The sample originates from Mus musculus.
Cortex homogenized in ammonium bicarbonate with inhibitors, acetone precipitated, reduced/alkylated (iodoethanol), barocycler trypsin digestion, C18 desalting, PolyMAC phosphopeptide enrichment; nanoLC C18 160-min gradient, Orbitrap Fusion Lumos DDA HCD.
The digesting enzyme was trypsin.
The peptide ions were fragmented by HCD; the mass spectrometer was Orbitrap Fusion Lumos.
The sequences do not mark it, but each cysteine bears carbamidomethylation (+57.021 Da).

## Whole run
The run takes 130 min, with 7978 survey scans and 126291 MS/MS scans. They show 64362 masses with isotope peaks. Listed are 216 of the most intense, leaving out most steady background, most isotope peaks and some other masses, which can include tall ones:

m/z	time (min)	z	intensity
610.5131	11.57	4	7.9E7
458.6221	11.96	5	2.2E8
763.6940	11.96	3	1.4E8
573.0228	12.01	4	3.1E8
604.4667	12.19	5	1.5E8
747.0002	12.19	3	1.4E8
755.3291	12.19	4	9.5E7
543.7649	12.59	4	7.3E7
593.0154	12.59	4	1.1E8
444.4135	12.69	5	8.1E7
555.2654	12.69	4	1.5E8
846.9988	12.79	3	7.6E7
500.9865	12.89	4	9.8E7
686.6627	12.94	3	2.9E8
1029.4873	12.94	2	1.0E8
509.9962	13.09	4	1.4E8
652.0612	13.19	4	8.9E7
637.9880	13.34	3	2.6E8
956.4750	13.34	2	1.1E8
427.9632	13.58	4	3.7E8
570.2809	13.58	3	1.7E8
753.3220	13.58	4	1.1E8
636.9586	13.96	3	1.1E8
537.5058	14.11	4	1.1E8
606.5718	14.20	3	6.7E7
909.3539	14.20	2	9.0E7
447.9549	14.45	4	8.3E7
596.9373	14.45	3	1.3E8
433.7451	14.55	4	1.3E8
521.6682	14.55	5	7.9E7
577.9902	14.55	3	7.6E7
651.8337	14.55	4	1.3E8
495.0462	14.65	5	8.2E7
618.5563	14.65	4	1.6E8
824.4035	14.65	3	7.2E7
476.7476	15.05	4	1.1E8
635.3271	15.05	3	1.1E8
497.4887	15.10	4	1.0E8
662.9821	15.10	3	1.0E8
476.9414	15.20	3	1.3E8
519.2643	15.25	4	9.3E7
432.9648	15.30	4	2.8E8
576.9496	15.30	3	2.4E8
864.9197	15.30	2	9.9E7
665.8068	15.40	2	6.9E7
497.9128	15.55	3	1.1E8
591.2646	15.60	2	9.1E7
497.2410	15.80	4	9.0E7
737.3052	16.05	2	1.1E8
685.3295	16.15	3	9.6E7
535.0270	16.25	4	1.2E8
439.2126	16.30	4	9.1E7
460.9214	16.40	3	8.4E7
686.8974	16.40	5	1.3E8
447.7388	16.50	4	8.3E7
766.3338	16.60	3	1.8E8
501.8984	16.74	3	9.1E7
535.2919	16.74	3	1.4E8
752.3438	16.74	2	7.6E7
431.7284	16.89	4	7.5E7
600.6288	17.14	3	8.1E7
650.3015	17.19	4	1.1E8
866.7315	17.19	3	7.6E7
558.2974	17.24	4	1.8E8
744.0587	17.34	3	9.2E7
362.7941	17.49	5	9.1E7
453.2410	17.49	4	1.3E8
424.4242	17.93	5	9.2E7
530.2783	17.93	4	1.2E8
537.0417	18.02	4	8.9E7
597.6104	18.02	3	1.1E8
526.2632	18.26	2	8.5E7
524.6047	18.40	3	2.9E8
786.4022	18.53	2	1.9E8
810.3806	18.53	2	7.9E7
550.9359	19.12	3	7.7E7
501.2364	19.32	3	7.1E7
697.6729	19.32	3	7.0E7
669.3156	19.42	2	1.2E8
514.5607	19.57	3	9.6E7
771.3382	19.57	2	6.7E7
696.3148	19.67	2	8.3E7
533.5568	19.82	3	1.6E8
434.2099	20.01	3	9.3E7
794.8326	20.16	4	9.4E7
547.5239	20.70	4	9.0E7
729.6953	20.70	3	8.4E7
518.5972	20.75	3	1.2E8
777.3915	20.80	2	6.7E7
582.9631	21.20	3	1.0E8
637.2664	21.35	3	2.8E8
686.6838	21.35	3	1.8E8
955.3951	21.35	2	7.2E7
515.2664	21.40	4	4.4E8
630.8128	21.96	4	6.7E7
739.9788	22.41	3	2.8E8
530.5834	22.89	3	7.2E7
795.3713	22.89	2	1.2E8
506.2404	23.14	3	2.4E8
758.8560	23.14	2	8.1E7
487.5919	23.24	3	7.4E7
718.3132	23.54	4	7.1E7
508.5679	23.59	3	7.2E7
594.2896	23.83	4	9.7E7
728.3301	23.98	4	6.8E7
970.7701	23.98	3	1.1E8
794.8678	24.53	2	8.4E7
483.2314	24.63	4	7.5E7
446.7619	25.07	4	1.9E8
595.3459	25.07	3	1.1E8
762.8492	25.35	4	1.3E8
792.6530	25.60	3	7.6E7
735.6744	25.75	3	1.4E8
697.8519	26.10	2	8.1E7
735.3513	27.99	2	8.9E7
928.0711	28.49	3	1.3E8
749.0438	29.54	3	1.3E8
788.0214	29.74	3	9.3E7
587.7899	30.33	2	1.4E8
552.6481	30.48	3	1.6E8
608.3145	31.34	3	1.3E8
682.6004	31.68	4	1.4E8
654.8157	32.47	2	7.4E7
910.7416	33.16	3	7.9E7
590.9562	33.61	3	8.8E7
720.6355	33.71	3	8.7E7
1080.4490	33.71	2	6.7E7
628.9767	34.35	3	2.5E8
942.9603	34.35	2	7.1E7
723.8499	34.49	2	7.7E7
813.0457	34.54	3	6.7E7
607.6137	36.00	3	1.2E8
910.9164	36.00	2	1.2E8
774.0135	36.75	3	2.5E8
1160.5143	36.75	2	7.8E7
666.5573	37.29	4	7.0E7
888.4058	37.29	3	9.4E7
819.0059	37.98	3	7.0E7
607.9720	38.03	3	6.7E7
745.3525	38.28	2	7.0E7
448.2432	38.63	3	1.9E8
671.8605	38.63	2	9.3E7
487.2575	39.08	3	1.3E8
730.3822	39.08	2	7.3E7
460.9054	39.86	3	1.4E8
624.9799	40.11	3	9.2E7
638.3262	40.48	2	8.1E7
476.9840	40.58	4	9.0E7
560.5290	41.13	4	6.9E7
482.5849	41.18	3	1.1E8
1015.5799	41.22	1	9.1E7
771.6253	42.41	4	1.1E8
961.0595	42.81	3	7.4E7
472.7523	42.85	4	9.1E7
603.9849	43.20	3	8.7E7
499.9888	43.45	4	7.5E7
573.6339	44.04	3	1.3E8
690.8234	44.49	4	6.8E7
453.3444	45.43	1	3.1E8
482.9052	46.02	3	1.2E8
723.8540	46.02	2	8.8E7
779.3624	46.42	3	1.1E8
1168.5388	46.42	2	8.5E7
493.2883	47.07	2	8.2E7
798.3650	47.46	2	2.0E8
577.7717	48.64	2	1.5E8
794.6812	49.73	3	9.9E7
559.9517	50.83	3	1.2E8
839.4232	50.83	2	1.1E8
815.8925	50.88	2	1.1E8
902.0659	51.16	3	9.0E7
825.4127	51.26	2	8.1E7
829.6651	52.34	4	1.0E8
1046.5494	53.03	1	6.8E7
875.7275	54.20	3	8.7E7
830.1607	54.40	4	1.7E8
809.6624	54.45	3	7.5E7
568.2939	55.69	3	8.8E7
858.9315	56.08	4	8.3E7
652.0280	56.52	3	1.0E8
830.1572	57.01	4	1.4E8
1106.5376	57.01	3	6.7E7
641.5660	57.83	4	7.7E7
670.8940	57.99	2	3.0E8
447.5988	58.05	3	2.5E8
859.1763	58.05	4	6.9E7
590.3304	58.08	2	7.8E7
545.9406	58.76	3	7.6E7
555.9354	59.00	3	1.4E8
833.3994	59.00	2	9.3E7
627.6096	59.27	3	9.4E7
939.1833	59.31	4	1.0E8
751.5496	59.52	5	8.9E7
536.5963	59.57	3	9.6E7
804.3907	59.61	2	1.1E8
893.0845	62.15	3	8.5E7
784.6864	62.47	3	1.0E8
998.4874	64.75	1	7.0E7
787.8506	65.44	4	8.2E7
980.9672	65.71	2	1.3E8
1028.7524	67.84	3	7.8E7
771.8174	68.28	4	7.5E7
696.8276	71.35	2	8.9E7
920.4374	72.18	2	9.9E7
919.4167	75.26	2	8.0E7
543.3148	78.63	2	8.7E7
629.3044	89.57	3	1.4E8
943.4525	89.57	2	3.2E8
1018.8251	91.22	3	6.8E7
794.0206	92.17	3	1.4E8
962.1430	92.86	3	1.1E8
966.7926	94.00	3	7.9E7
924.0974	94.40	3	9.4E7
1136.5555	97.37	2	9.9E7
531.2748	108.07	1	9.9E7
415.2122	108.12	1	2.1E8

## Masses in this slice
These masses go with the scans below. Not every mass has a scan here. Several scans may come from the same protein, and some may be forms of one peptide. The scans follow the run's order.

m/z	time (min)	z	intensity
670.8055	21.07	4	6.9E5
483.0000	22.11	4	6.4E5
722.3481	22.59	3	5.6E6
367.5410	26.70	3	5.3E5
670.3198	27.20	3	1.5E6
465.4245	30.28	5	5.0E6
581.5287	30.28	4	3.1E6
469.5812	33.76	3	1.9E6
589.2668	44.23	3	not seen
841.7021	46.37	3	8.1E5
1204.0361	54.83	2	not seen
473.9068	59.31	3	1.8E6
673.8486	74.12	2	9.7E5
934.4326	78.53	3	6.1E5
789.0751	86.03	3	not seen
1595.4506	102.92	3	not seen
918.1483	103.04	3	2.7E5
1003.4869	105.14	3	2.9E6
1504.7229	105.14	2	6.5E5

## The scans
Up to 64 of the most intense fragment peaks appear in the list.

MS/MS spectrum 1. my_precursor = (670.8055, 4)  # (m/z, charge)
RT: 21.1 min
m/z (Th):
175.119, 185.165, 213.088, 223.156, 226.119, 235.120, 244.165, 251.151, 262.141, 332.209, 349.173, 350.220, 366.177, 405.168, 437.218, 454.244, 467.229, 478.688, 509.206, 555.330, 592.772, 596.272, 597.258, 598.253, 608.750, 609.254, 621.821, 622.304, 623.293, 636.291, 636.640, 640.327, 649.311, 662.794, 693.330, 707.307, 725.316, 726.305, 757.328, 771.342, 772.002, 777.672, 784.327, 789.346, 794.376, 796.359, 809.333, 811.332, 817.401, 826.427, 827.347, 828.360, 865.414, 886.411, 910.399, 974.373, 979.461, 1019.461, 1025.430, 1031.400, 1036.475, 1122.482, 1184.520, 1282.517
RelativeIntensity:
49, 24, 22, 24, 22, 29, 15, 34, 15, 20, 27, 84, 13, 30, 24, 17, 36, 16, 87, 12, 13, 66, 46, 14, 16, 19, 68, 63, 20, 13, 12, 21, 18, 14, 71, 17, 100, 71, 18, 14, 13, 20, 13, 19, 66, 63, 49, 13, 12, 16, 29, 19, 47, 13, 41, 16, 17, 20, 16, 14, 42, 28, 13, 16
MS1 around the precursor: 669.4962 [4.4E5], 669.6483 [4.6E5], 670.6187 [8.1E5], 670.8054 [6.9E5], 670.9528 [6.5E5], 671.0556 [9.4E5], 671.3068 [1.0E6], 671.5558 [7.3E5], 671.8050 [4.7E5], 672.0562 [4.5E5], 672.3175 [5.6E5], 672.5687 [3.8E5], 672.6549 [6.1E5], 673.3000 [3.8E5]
Peak assignments: 175.119 is y1, 467.229 is y3, 596.272 is y4, 725.316 is y5, 796.359 is y6, 910.399 is y7, 1025.430 is y8, 1122.482 is y9, 1282.517 is y10, 777.672 is y19+++, 350.220 is b3, 707.307 is y5-H2O, 811.332 is y13-H2O++, 332.209 is b3-H2O, 185.165 is a2
Proposed peptide: LVHPTDKYSNKDCPDNAEEYER
Est. probability: 99%
Protein: Cytoplasmic FMR1-interacting protein 1 (Cyfip1, Q7TMB8)
Apparently also in the isolation window: HLDACETM[Oxidation]GNATAICSDK, charge 3, m/z 670.62; its peaks: 251.151 is b2, 262.141 is y2, 349.173 is y3, 437.218 is b4, 509.206 is y4, 693.330 is y6, 794.376 is y7, 827.347 is b7, 865.414 is y8, 974.373 is b8, 979.461 is y9, 1031.400 is b9, 1036.475 is y10

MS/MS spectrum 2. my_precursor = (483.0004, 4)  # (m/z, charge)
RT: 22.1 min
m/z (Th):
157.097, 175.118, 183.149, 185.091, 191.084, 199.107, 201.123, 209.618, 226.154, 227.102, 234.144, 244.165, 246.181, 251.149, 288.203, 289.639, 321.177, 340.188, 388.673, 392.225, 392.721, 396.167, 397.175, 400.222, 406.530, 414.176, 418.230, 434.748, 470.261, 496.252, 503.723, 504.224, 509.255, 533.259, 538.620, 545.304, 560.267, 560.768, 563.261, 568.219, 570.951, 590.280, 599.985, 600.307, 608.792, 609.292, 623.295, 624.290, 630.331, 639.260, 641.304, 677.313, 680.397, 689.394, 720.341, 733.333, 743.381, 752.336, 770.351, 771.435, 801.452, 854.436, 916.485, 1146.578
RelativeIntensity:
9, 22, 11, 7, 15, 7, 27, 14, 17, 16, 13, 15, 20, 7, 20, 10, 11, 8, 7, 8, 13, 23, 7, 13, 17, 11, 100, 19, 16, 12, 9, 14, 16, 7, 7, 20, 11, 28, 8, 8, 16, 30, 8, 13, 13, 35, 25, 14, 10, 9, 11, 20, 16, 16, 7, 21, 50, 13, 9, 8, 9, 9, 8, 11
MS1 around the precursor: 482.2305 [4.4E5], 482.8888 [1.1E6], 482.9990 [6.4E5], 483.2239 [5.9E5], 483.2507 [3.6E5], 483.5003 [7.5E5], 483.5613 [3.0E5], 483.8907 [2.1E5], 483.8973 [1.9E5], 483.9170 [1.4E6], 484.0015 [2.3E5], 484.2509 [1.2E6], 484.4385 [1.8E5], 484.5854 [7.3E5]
Peak assignments: 175.118 is y1, 288.203 is y2, 545.304 is y4, 801.452 is y6, 916.485 is y7, 1146.578 is y9, 630.331 is y10++, 743.381 is y12++, 538.620 is y13+++, 599.985 is y15+++, 400.222 is y3-NH3, 392.225 is y6-H2O++, 392.721 is y6-NH3++, 191.084 is a2, 340.188 is internal-PEL
Proposed peptide: MSPKPELTEDQKQEIR
Est. probability: 99%
Protein: Centrin-2 (Cetn2, Q9R1K9)
Apparently also in the isolation window: EFHLNESGDPSSK, charge 3, m/z 482.89; its peaks: 234.144 is y2, 321.177 is y3, 414.176 is b3, 418.230 is y4, 533.259 is y5, 590.280 is y6, 641.304 is b5, 677.313 is y7, 770.351 is b6

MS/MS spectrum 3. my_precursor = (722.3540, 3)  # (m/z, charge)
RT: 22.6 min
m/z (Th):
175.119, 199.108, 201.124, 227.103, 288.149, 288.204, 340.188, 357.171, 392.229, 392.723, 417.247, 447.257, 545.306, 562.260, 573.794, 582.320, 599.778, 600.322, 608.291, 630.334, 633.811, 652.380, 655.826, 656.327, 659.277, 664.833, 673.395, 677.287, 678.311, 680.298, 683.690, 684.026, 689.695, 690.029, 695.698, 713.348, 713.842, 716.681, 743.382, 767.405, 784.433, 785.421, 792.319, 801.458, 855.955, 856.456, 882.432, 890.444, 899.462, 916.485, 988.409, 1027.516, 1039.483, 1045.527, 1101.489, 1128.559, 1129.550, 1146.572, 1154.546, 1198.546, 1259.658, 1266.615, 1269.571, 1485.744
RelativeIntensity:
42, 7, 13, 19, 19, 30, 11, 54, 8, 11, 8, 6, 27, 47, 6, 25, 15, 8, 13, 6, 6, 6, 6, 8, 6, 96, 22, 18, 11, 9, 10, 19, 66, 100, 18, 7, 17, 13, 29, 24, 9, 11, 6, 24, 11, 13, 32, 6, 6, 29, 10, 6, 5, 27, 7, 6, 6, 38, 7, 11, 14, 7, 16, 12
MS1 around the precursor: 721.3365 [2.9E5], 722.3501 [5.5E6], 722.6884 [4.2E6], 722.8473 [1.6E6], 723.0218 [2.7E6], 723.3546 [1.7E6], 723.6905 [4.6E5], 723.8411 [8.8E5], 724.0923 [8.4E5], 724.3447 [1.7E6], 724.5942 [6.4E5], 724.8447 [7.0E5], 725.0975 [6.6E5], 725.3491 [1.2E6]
Compared with scan 2, this peptide measures about 236.07 Da heavier. The peaks in common include that scan's y1, y2, y4, y6, y7, y9, y10++ and y12++.
Peak assignments: 175.119 is y1, 288.204 is y2, 417.247 is y3, 545.306 is y4, 673.395 is y5, 801.458 is y6, 916.485 is y7, 1045.527 is y8, 1146.572 is y9, 573.794 is y9++, 1259.658 is y10, 630.334 is y10++, 1485.744 is y12, 743.382 is y12++, 855.955 is y14++, 288.149 is b2, 680.298 is b5, 784.433 is y6-NH3, 392.229 is y6-H2O++, 392.723 is y6-NH3++, 899.462 is y7-NH3, 1027.516 is y8-H2O, 1128.559 is y9-H2O, 1129.550 is y9-NH3, 357.171 is b3-H3PO4, 582.320 is b5-H3PO4, 340.188 is b6-H3PO4++, 1266.615 is b11-H3PO4, 633.811 is b11-H3PO4++, 890.444 is b15-H3PO4++, 689.695 is p-H3PO4+++, 716.681 is p-NH3+++, 199.108 is internal-PE-CO, 227.103 is internal-PE, 690.029 is p-H3PO4+++ M+1, 856.456 is y14++ M+1
Proposed peptide: RMS[Phospho]PKPELTEDQKQEIR
Est. probability: 99%
Protein: Centrin-2 (Cetn2, Q9R1K9)

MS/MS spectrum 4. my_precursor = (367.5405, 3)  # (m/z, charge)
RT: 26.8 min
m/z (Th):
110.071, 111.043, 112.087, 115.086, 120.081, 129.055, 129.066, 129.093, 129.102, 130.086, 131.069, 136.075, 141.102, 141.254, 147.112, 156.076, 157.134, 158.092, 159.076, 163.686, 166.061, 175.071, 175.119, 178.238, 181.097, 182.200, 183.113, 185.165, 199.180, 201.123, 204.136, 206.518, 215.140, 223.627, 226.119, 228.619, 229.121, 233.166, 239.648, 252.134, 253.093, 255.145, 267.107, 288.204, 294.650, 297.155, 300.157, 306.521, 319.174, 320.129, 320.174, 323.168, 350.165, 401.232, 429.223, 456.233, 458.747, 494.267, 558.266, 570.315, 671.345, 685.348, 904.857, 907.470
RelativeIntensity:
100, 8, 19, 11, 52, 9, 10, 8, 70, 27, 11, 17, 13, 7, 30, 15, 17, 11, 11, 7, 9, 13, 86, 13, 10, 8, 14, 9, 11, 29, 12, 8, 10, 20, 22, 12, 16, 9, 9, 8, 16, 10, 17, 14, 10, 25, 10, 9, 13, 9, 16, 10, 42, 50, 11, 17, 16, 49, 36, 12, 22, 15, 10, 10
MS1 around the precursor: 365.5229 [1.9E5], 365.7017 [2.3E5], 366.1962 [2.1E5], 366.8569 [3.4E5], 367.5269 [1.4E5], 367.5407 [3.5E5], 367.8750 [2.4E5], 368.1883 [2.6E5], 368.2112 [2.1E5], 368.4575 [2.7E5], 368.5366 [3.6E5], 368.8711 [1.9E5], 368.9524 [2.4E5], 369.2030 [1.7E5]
Peak assignments: none
Proposed peptide: no reliable match

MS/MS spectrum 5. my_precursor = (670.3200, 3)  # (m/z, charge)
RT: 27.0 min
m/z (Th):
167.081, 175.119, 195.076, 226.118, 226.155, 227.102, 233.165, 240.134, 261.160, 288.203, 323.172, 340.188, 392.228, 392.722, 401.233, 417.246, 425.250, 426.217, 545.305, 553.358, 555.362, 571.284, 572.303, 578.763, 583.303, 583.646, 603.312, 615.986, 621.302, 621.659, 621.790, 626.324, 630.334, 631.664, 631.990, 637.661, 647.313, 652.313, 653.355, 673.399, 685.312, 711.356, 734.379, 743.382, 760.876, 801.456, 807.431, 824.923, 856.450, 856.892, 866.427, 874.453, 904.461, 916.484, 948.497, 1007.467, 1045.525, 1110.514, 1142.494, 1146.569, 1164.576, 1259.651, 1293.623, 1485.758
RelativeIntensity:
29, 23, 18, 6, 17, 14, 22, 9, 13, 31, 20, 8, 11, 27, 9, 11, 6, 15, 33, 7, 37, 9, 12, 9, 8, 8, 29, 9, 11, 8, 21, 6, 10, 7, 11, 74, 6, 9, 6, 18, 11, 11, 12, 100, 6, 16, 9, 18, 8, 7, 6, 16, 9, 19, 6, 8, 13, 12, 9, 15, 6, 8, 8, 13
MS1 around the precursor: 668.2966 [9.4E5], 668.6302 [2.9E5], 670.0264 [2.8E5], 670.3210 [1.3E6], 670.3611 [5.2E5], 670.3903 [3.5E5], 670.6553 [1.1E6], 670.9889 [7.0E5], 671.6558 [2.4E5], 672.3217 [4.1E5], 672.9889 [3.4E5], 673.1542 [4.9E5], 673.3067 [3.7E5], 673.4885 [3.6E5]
Relative to scan 2, this peptide measures about 79.97 Da heavier. The peaks in common include that scan's y1, y2, y4, y6, y7, y9, y10++ and y12++.
Peak assignments: 175.119 is y1, 288.203 is y2, 417.246 is y3, 545.305 is y4, 673.399 is y5, 801.456 is y6, 401.233 is y6++, 916.484 is y7, 1045.525 is y8, 1146.569 is y9, 1259.651 is y10, 630.334 is y10++, 1485.758 is y12, 743.382 is y12++, 807.431 is y13++, 392.228 is y6-H2O++, 392.722 is y6-NH3++, 734.379 is y12-H2O++, 426.217 is b4-H3PO4, 652.313 is b6-H3PO4, 1110.514 is b10-H3PO4, 637.661 is p-H3PO4+++, 226.155 is internal-PK, 227.102 is internal-PE, 340.188 is internal-PEL
Proposed peptide: MS[Phospho]PKPELTEDQKQEIR
Est. probability: 99%
Protein: Centrin-2 (Cetn2, Q9R1K9)

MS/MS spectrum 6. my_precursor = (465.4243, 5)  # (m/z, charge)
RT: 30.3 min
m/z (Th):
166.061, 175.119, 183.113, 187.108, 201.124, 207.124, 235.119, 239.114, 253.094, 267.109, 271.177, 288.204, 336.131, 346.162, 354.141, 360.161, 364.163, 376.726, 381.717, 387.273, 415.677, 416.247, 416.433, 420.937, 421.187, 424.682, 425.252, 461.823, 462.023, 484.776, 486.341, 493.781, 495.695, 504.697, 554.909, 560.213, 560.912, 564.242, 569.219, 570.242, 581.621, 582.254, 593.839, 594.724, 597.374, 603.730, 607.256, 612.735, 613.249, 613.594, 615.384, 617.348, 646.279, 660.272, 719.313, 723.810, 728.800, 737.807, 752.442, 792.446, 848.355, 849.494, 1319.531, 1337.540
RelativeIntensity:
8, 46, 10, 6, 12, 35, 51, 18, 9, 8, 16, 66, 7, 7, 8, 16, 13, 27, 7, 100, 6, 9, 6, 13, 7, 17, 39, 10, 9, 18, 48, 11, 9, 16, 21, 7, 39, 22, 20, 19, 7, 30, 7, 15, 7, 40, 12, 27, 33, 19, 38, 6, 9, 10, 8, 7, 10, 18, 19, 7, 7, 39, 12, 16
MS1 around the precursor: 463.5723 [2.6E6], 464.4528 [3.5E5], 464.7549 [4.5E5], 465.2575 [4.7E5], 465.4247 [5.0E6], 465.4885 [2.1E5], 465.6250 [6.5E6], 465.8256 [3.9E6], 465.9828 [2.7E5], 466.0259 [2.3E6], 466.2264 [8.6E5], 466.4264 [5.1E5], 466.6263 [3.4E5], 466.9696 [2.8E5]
Peak assignments: 175.119 is y1, 288.204 is y2, 387.273 is y3, 486.341 is y4, 615.384 is y5, 752.442 is y6, 376.726 is y6++, 849.494 is y7, 425.252 is y7++, 493.781 is y8++, 593.839 is y10++, 239.114 is b2, 354.141 is b3, 582.254 is b5, 719.313 is b6, 360.161 is b6++, 848.355 is b7, 424.682 is b7++, 504.697 is b8++, 569.219 is b9++, 612.735 is b10++, 1337.540 is b11, 737.807 is b12++, 570.242 is b14+++, 646.279 is b16+++, 271.177 is y2-NH3, 597.374 is y5-H2O, 416.247 is y7-H2O++, 484.776 is y8-H2O++, 336.131 is b3-H2O, 564.242 is b5-H2O, 415.677 is b7-H2O++, 495.695 is b8-H2O++, 560.213 is b9-H2O++, 603.730 is b10-H2O++, 1319.531 is b11-H2O, 660.272 is b11-H2O++, 728.800 is b12-H2O++, 461.823 is p-H2O^5, 462.023 is p-NH3^5, 183.113 is internal-SI-H2O, 201.124 is internal-SI, 207.124 is internal-HP-CO, 235.119 is internal-HP, 253.094 is internal-DH, 267.109 is internal-HE, 364.163 is internal-PHE
Proposed peptide: HTDLDHECESIHPHEVVLR
Est. probability: 99%
Protein: Neuroligin-1 (Nlgn1, Q99K10)

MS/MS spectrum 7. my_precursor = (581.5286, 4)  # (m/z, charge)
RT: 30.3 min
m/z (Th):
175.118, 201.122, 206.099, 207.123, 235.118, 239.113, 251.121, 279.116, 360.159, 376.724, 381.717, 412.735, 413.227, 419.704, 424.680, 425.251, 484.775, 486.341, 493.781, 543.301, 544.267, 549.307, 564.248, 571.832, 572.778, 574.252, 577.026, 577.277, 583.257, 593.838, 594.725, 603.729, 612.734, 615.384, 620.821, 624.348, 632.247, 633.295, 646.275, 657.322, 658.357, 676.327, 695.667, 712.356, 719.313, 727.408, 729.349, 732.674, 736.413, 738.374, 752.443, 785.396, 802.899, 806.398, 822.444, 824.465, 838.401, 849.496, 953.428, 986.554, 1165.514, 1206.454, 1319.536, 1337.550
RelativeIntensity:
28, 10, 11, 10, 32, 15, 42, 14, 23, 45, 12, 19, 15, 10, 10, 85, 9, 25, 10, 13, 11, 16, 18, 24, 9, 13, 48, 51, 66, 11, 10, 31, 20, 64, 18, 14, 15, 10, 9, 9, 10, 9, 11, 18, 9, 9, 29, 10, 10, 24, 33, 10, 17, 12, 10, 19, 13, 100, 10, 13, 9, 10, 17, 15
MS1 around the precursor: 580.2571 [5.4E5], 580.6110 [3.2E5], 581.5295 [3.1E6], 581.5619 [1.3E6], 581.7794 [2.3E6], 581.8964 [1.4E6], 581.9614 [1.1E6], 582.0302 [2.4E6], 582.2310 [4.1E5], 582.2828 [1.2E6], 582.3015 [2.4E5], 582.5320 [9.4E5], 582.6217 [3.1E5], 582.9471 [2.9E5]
Same neutral mass as scan 6, at another charge and at about the same time. Shared peaks include scan 6's y4, y5, y6, y6++, y7, y7++, y8++ and y10++.
Peak assignments: 175.118 is y1, 486.341 is y4, 615.384 is y5, 752.443 is y6, 376.724 is y6++, 849.496 is y7, 425.251 is y7++, 986.554 is y8, 493.781 is y8++, 593.838 is y10++, 658.357 is y11++, 738.374 is y12++, 802.899 is y13++, 657.322 is y16+++, 695.667 is y17+++, 729.349 is y18+++, 239.113 is b2, 719.313 is b6, 360.159 is b6++, 424.680 is b7++, 612.734 is b10++, 1337.550 is b11, 646.275 is b16+++, 484.775 is y8-H2O++, 564.248 is b5-H2O, 1206.454 is b10-H2O, 603.729 is b10-H2O++, 1319.536 is b11-H2O, 577.026 is p-H2O++++, 577.277 is p-NH3++++, 201.122 is internal-SI, 207.123 is internal-HP-CO, 235.118 is internal-HP
Proposed peptide: HTDLDHECESIHPHEVVLR
Est. probability: 99%
Protein: Neuroligin-1 (Nlgn1, Q99K10)

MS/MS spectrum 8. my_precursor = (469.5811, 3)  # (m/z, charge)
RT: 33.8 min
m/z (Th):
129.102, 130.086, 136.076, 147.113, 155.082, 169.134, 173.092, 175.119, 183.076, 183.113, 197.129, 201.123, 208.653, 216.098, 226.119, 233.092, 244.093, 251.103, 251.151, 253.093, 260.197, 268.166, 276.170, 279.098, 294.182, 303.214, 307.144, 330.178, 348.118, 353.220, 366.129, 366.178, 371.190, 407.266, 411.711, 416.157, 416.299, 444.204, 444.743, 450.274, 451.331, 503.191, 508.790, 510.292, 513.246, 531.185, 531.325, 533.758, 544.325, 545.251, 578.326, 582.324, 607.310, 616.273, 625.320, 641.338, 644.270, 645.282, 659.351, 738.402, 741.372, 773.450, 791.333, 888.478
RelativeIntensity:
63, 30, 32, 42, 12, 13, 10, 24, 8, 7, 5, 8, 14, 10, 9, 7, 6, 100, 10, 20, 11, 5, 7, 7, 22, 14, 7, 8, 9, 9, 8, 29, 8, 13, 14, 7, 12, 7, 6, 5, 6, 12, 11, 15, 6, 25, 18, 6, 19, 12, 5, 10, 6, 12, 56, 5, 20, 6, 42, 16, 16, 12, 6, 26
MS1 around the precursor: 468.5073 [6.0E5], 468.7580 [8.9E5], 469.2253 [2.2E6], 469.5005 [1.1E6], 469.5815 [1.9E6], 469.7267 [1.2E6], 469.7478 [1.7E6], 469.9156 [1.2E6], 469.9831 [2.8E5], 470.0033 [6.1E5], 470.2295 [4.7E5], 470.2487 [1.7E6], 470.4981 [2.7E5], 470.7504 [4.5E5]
Peak assignments: 175.119 is y1, 303.214 is y2, 416.299 is y3, 208.653 is y3++, 531.325 is y4, 773.450 is y6, 888.478 is y7, 444.743 is y7++, 508.790 is y8++, 582.324 is y9++, 244.093 is b2, 616.273 is b5-H2O, 216.098 is a2
Proposed peptide: NEFKDLEDIKR
Est. probability: 99%
Protein: Gap junction beta-6 protein (Gjb6, P70689)
Apparently also in the isolation window: DYDHLFK, charge 2, m/z 469.23; its peaks: 147.113 is y1, 279.098 is b2, 294.182 is y2, 407.266 is y3, 531.185 is b4, 544.325 is y4, 644.270 is b5, 659.351 is y5, 791.333 is b6

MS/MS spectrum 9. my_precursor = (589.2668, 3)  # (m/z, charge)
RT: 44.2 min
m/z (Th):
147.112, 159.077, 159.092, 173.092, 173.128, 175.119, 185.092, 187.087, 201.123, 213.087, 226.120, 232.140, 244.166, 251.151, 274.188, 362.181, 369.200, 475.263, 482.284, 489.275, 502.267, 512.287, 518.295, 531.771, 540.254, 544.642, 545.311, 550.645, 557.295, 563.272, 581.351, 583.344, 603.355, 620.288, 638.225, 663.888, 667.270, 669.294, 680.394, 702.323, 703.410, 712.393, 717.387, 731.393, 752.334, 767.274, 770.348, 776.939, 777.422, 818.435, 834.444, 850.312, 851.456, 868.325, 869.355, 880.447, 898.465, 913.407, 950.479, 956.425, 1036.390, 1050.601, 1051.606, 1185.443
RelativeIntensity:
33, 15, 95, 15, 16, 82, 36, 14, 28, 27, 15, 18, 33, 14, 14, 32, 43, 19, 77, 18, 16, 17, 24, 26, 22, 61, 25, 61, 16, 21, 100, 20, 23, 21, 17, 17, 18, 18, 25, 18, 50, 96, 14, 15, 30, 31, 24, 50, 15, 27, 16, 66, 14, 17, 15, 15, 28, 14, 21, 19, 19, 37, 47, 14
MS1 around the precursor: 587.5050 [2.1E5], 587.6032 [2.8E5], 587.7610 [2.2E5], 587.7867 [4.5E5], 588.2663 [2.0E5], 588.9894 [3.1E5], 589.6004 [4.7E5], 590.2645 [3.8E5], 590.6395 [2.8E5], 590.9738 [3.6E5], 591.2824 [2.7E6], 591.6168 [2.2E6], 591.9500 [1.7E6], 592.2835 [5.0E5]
Peak assignments: 175.119 is y1, 232.140 is y2, 369.200 is y3, 482.284 is y4, 581.351 is y5, 712.393 is y6, 898.465 is y7, 638.225 is b5, 767.274 is b6, 868.325 is b7, 1185.443 is b9, 540.254 is b5-H3PO4, 669.294 is b6-H3PO4, 770.348 is b7-H3PO4, 850.312 is b7-H2O, 956.425 is b8-H3PO4, 1036.390 is b8-H2O, 251.151 is internal-IH, 159.092 is Imm-W
Proposed peptide: RNS[Phospho]AEETWMVIHGR
Est. probability: 99%
Protein: Cytochrome b5 type B (Cyb5b, Q9CQX2)

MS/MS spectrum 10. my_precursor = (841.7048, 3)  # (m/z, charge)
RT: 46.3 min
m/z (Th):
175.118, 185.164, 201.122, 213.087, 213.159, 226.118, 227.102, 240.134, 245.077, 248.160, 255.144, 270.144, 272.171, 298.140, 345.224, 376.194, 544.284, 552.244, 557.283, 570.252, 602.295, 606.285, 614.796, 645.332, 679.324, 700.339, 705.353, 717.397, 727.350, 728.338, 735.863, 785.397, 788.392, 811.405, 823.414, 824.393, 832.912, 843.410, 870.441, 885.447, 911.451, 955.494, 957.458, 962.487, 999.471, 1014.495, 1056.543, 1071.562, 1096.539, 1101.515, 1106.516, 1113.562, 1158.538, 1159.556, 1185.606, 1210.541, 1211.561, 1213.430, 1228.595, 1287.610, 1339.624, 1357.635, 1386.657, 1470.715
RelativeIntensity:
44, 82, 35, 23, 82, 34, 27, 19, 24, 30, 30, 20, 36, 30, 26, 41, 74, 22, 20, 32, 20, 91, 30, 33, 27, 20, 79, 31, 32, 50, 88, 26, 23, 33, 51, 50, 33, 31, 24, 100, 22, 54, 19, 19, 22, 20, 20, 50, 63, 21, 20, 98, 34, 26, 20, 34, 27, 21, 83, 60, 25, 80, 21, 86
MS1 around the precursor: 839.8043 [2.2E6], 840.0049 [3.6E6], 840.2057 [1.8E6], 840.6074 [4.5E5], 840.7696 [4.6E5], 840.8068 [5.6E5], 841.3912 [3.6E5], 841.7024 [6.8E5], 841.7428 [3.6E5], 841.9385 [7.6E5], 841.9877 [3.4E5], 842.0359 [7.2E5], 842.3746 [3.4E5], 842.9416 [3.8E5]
Peak assignments: 175.118 is y1, 602.295 is y4, 788.392 is y6, 885.447 is y7, 1014.495 is y8, 1101.515 is y9, 1158.538 is y10, 1287.610 is y11, 1386.657 is y12, 957.458 is y18-H3PO4++
Proposed peptide: [Acetyl]-ATPEAS[Phospho]GSGEKVEGSEPSVTYYR
Est. probability: 35%
Runners-up: [Acetyl]-ATPEASGS[Phospho]GEKVEGSEPSVTYYR (35%); [Acetyl]-AT[Phospho]PEASGSGEKVEGSEPSVTYYR (20%)
The peaks do not settle the modification site.
Protein: Cytochrome b5 type B (Cyb5b, Q9CQX2)

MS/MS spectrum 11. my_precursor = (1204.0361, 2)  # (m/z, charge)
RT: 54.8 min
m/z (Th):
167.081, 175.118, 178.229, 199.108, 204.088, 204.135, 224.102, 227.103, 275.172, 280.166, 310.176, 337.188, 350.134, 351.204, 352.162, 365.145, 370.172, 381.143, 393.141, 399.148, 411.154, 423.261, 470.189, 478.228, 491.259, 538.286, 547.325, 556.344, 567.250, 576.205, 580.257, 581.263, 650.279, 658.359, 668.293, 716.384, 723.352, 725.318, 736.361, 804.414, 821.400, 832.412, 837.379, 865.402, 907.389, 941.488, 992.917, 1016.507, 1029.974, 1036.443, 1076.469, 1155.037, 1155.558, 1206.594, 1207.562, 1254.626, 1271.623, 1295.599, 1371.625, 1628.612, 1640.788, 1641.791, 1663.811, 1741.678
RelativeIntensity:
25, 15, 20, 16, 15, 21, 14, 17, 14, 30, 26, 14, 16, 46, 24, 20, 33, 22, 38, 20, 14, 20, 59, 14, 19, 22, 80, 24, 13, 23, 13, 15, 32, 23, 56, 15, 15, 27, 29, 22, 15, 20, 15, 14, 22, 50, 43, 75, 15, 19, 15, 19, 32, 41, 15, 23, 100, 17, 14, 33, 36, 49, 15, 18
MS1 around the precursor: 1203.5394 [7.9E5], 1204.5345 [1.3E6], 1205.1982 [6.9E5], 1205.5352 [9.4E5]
Peak assignments: 310.176 is y2, 423.261 is y3, 538.286 is y4, 1371.625 is y11, 350.134 is b3, 907.389 is b8, 1036.443 is b9, 1628.612 is b14, 1741.678 is b15, 992.917 is b17++
Proposed peptide: AYDATTHFETTCDDIKDIYK
Est. probability: 90%
Protein: Rab GDP dissociation inhibitor beta (Gdi2, Q61598)

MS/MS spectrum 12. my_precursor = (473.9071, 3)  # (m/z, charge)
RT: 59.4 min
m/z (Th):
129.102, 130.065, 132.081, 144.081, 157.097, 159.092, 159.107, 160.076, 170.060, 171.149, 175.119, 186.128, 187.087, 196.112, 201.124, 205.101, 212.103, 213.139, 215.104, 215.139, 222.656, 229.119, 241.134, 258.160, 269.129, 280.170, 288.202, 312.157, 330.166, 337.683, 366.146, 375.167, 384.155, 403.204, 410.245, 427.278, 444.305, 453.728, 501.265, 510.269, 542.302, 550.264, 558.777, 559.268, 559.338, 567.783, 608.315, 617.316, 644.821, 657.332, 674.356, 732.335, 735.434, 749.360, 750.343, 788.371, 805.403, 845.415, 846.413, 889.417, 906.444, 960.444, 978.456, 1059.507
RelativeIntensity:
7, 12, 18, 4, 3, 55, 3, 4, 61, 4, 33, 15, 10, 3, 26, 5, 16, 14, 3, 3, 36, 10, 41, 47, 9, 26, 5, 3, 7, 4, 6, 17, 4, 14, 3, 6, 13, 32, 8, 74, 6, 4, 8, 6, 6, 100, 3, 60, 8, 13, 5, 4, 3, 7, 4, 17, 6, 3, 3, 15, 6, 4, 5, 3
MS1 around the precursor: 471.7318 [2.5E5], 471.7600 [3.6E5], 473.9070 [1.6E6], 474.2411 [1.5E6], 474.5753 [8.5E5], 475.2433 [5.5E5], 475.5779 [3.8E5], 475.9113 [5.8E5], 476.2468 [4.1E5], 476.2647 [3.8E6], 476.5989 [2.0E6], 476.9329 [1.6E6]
Peak assignments: 175.119 is y1, 444.305 is y3, 222.656 is y3++, 280.170 is y4++, 674.356 is y5, 337.683 is y5++, 805.403 is y6, 403.204 is y6++, 906.444 is y7, 453.728 is y7++, 510.269 is y8++, 567.783 is y9++, 617.316 is y10++, 427.278 is y3-NH3, 542.302 is y4-NH3, 657.332 is y5-NH3, 788.371 is y6-NH3, 889.417 is y7-NH3, 501.265 is y8-H2O++, 558.777 is y9-H2O++, 559.268 is y9-NH3++, 608.315 is y10-H2O++, 258.160 is a2, 201.124 is internal-DL-CO, 215.104 is internal-VD, 215.139 is internal-LT, 229.119 is internal-DL, 312.157 is internal-DLT-H2O, 330.166 is internal-DLT, 159.092 is Imm-W
Proposed peptide: WVDLTMDDIRR
Est. probability: 99%
Protein: Phosphatidylinositol transfer protein alpha isoform (Pitpna, P53810)

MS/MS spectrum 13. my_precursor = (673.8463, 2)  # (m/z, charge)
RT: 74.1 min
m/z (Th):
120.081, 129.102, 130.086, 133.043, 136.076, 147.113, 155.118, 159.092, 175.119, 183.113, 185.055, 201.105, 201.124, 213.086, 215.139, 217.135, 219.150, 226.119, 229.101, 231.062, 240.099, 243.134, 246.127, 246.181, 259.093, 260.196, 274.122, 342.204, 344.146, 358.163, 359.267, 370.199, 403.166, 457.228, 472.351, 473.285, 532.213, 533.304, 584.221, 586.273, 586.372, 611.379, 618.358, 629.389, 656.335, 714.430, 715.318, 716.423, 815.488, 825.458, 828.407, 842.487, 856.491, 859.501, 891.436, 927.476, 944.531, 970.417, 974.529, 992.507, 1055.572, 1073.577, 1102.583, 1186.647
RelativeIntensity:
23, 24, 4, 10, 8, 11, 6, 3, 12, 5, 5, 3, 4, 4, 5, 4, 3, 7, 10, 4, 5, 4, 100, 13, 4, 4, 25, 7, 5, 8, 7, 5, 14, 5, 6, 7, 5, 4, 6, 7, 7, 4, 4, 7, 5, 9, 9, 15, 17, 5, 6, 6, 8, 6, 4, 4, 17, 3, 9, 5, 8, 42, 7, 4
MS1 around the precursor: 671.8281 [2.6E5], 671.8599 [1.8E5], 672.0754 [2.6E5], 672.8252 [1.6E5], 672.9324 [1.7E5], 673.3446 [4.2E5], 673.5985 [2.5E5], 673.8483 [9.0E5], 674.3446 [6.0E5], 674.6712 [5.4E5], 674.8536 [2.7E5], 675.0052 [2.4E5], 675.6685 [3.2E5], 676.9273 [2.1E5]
Peak assignments: 147.113 is y1, 246.181 is y2, 359.267 is y3, 472.351 is y4, 716.423 is y6, 815.488 is y7, 944.531 is y8, 1073.577 is y9, 1186.647 is y10, 274.122 is b2, 403.166 is b3, 532.213 is b4, 129.102 is y1-H2O, 130.086 is y1-NH3, 1055.572 is y9-H2O, 970.417 is b8-H2O, 133.043 is a1, 246.127 is a2, 215.139 is internal-LE-CO, 243.134 is internal-LE, 259.093 is internal-EE, 342.204 is internal-DLI, 344.146 is internal-VED, 358.163 is internal-EEV, 457.228 is internal-VEDL
Proposed peptide: CLEEVEDLIVK
Est. probability: 99%
Protein: 4-aminobutyrate aminotransferase, mitochondrial (Abat, P61922)
Apparently also in the isolation window: AADDSKEVESFQQLLNAR, charge 3, m/z 674.34; its peaks: 175.119 is y1, 473.285 is y4, 586.372 is y5, 714.430 is y6, 842.487 is y7

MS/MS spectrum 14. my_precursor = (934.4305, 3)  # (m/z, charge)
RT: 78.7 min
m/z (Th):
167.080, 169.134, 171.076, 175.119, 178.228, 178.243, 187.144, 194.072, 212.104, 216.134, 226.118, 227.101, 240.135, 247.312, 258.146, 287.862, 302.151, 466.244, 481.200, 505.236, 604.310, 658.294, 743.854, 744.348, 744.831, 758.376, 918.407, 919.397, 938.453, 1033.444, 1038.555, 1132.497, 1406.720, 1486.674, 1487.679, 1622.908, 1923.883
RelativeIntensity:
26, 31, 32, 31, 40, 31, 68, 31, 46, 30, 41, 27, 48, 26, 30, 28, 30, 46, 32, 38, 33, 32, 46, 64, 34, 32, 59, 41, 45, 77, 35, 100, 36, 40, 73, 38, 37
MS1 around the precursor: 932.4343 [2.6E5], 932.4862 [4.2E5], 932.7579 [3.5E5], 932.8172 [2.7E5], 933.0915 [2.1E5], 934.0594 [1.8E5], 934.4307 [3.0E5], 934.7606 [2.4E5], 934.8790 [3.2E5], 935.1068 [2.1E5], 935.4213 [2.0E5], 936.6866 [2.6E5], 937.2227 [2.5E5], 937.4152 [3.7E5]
Peak assignments: 175.119 is y1, 466.244 is y4, 302.151 is y5++, 918.407 is y8, 1033.444 is y9, 1132.497 is y10, 1486.674 is y14, 743.854 is y14++, 658.294 is b11++, 240.135 is internal-GSI-H2O, 258.146 is internal-GSI
Proposed peptide: T[Phospho]LSFDTSKLNQPGSIVDEGEHSFGR
Est. probability: 45%
Runners-up: TLS[Phospho]FDTSKLNQPGSIVDEGEHSFGR (20%); TLSFDTS[Phospho]KLNQPGSIVDEGEHSFGR (15%); TLSFDT[Phospho]SKLNQPGSIVDEGEHSFGR (10%)
The peaks do not settle the modification site.
Protein: Rab11 family-interacting protein 2 (Rab11fip2, G3XA57)

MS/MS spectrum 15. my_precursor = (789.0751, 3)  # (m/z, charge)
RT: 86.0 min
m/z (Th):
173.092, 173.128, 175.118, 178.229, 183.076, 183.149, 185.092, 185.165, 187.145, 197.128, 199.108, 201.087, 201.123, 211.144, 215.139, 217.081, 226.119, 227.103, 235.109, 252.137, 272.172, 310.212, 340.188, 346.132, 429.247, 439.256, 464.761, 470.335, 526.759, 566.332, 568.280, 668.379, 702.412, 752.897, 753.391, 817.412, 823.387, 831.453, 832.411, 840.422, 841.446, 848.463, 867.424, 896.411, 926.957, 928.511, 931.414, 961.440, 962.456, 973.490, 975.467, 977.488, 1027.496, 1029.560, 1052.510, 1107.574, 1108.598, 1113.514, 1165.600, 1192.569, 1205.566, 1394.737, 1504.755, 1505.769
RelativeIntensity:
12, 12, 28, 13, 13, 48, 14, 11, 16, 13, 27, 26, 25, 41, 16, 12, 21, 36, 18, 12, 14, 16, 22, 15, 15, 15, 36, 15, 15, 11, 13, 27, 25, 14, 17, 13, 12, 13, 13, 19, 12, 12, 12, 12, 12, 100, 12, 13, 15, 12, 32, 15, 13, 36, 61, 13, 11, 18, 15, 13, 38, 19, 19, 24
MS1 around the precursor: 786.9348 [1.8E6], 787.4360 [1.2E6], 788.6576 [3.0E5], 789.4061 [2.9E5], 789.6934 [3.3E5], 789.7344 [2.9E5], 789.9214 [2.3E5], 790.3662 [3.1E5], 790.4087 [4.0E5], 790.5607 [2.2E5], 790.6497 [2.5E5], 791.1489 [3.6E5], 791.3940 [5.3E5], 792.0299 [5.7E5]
Peak assignments: 702.412 is y6, 831.453 is y7, 928.511 is y8, 464.761 is y8++, 1029.560 is y9, 1505.769 is y13, 753.391 is y13++, 975.467 is b9, 832.411 is b15++, 566.332 is b6-H3PO4, 1205.566 is b11-H2O, 823.387 is b15-H2O++
Proposed peptide: GKLT[Phospho]PSPVDFTITPETLQNVK
Est. probability: 50%
Runners-up: GKLTPS[Phospho]PVDFTITPETLQNVK (40%)
The peaks do not settle the modification site.
Protein: Vacuolar protein sorting-associated protein 26C (Vps26c, O35075)

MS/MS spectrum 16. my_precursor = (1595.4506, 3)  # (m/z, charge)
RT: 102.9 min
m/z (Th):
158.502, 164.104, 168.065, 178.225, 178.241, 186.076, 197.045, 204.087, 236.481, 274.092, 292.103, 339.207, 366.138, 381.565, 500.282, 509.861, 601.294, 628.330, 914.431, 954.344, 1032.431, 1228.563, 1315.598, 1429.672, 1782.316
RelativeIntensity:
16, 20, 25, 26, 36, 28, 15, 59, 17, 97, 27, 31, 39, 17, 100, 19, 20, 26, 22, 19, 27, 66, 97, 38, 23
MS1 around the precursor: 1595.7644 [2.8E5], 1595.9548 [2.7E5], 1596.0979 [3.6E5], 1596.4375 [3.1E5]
Peak assignments: none
Proposed peptide: unassigned

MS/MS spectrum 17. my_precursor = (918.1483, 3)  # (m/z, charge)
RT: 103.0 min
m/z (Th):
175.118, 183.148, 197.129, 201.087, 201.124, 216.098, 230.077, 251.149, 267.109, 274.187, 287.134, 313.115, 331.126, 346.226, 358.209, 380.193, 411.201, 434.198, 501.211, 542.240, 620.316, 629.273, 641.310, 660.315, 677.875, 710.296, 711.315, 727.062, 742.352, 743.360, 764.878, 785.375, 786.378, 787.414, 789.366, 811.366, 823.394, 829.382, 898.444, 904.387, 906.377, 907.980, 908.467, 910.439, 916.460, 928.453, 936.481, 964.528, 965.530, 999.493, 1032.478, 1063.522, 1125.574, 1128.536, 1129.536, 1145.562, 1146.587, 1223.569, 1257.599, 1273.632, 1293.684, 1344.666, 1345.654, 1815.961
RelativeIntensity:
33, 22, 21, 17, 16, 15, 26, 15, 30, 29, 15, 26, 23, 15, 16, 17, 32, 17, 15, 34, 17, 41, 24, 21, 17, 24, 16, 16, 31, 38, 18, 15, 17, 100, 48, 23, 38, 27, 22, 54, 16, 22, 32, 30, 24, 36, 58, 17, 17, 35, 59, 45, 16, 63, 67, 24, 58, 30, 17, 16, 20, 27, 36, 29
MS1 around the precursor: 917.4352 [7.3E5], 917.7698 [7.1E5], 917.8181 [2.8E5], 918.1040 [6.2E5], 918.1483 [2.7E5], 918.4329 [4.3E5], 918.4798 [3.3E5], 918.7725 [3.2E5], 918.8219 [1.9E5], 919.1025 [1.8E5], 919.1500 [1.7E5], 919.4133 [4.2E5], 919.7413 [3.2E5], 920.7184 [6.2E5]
Peak assignments: none
Proposed peptide: not identified
A peptide near this m/z would explain some peaks: DNTIEHLLPLFLAQLKDECPEVR, charge 3, m/z 917.48; its peaks: 175.118 is y1, 230.077 is b2, 274.187 is y2, 331.126 is b3, 660.315 is y5, 823.394 is b7, 904.387 is y7, 936.481 is b8, 1032.478 is y8, 1145.562 is y9, 1293.684 is b11, 1344.666 is y11

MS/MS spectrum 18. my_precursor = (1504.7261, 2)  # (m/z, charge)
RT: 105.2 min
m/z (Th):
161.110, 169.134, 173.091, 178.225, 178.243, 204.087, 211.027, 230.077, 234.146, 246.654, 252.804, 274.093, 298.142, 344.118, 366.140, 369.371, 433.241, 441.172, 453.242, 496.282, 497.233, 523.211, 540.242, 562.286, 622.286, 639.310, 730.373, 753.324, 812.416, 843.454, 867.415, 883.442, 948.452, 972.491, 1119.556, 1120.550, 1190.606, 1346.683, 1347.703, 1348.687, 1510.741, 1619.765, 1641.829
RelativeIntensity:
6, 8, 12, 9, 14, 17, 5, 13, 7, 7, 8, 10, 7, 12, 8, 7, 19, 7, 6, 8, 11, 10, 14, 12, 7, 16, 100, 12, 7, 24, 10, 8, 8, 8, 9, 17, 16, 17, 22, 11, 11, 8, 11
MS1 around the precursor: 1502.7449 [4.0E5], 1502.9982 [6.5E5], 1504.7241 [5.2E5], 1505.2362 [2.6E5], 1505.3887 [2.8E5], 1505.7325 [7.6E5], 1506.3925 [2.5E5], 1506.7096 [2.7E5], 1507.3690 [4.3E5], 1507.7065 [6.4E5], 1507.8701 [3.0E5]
Peak assignments: 234.146 is y2, 433.241 is y4, 562.286 is y5, 730.373 is y7, 843.454 is y8, 972.491 is y9, 1119.556 is y10, 1190.606 is y11, 1346.683 is y13, 230.077 is b2, 344.118 is b3, 441.172 is b4, 540.242 is b5, 639.310 is b6, 883.442 is b8, 523.211 is b5-NH3, 622.286 is b6-NH3, 753.324 is b7-NH3, 298.142 is internal-PAE, 497.233 is internal-PAEAQ
Proposed peptide: DNNPVVMLENELMYGVAFELPAEAQSK
Est. probability: 99%
Protein: Pyruvate dehydrogenase E1 component subunit beta, mitochondrial (Pdhb, Q9D051)

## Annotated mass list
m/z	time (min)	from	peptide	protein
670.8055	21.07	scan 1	LVHPTDKYSNKDCPDNAEEYER	Cyfip1
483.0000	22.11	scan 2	MSPKPELTEDQKQEIR	Cetn2
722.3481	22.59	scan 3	RMS[Phospho]PKPELTEDQKQEIR	Cetn2
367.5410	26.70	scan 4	unassigned	-
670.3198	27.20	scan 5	MS[Phospho]PKPELTEDQKQEIR	Cetn2
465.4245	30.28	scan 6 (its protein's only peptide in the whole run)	HTDLDHECESIHPHEVVLR	Nlgn1 (rests on one peptide)
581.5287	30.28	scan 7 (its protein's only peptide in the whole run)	HTDLDHECESIHPHEVVLR	Nlgn1 (rests on one peptide)
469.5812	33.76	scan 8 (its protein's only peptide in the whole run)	NEFKDLEDIKR	Gjb6 (rests on one peptide)
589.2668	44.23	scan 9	RNS[Phospho]AEETWMVIHGR	Cyb5b
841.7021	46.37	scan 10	[Acetyl]-ATPEAS[Phospho]GSGEKVEGSEPSVTYYR (site uncertain)	Cyb5b
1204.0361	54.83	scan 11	AYDATTHFETTCDDIKDIYK	Gdi2
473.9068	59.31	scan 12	WVDLTMDDIRR	Pitpna
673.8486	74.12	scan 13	CLEEVEDLIVK	Abat
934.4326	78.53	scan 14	T[Phospho]LSFDTSKLNQPGSIVDEGEHSFGR (site uncertain)	Rab11fip2
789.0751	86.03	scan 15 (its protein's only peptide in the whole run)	GKLT[Phospho]PSPVDFTITPETLQNVK (site uncertain)	Vps26c (rests on one peptide)
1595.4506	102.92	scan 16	unassigned	-
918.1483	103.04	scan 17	unassigned	-
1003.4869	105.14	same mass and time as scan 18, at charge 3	DNNPVVMLENELMYGVAFELPAEAQSK	Pdhb
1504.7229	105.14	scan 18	DNNPVVMLENELMYGVAFELPAEAQSK	Pdhb

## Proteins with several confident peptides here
- Scans 2, 3 and 5: 2 peptides of Centrin-2 (Cetn2, Q9R1K9). These scans cover residues 18-34 of its 172 residues.
- Scans 9 and 10: 2 peptides of Cytochrome b5 type B (Cyb5b, Q9CQX2). These scans cover residues 2-24 and 31-44 of its 146 residues.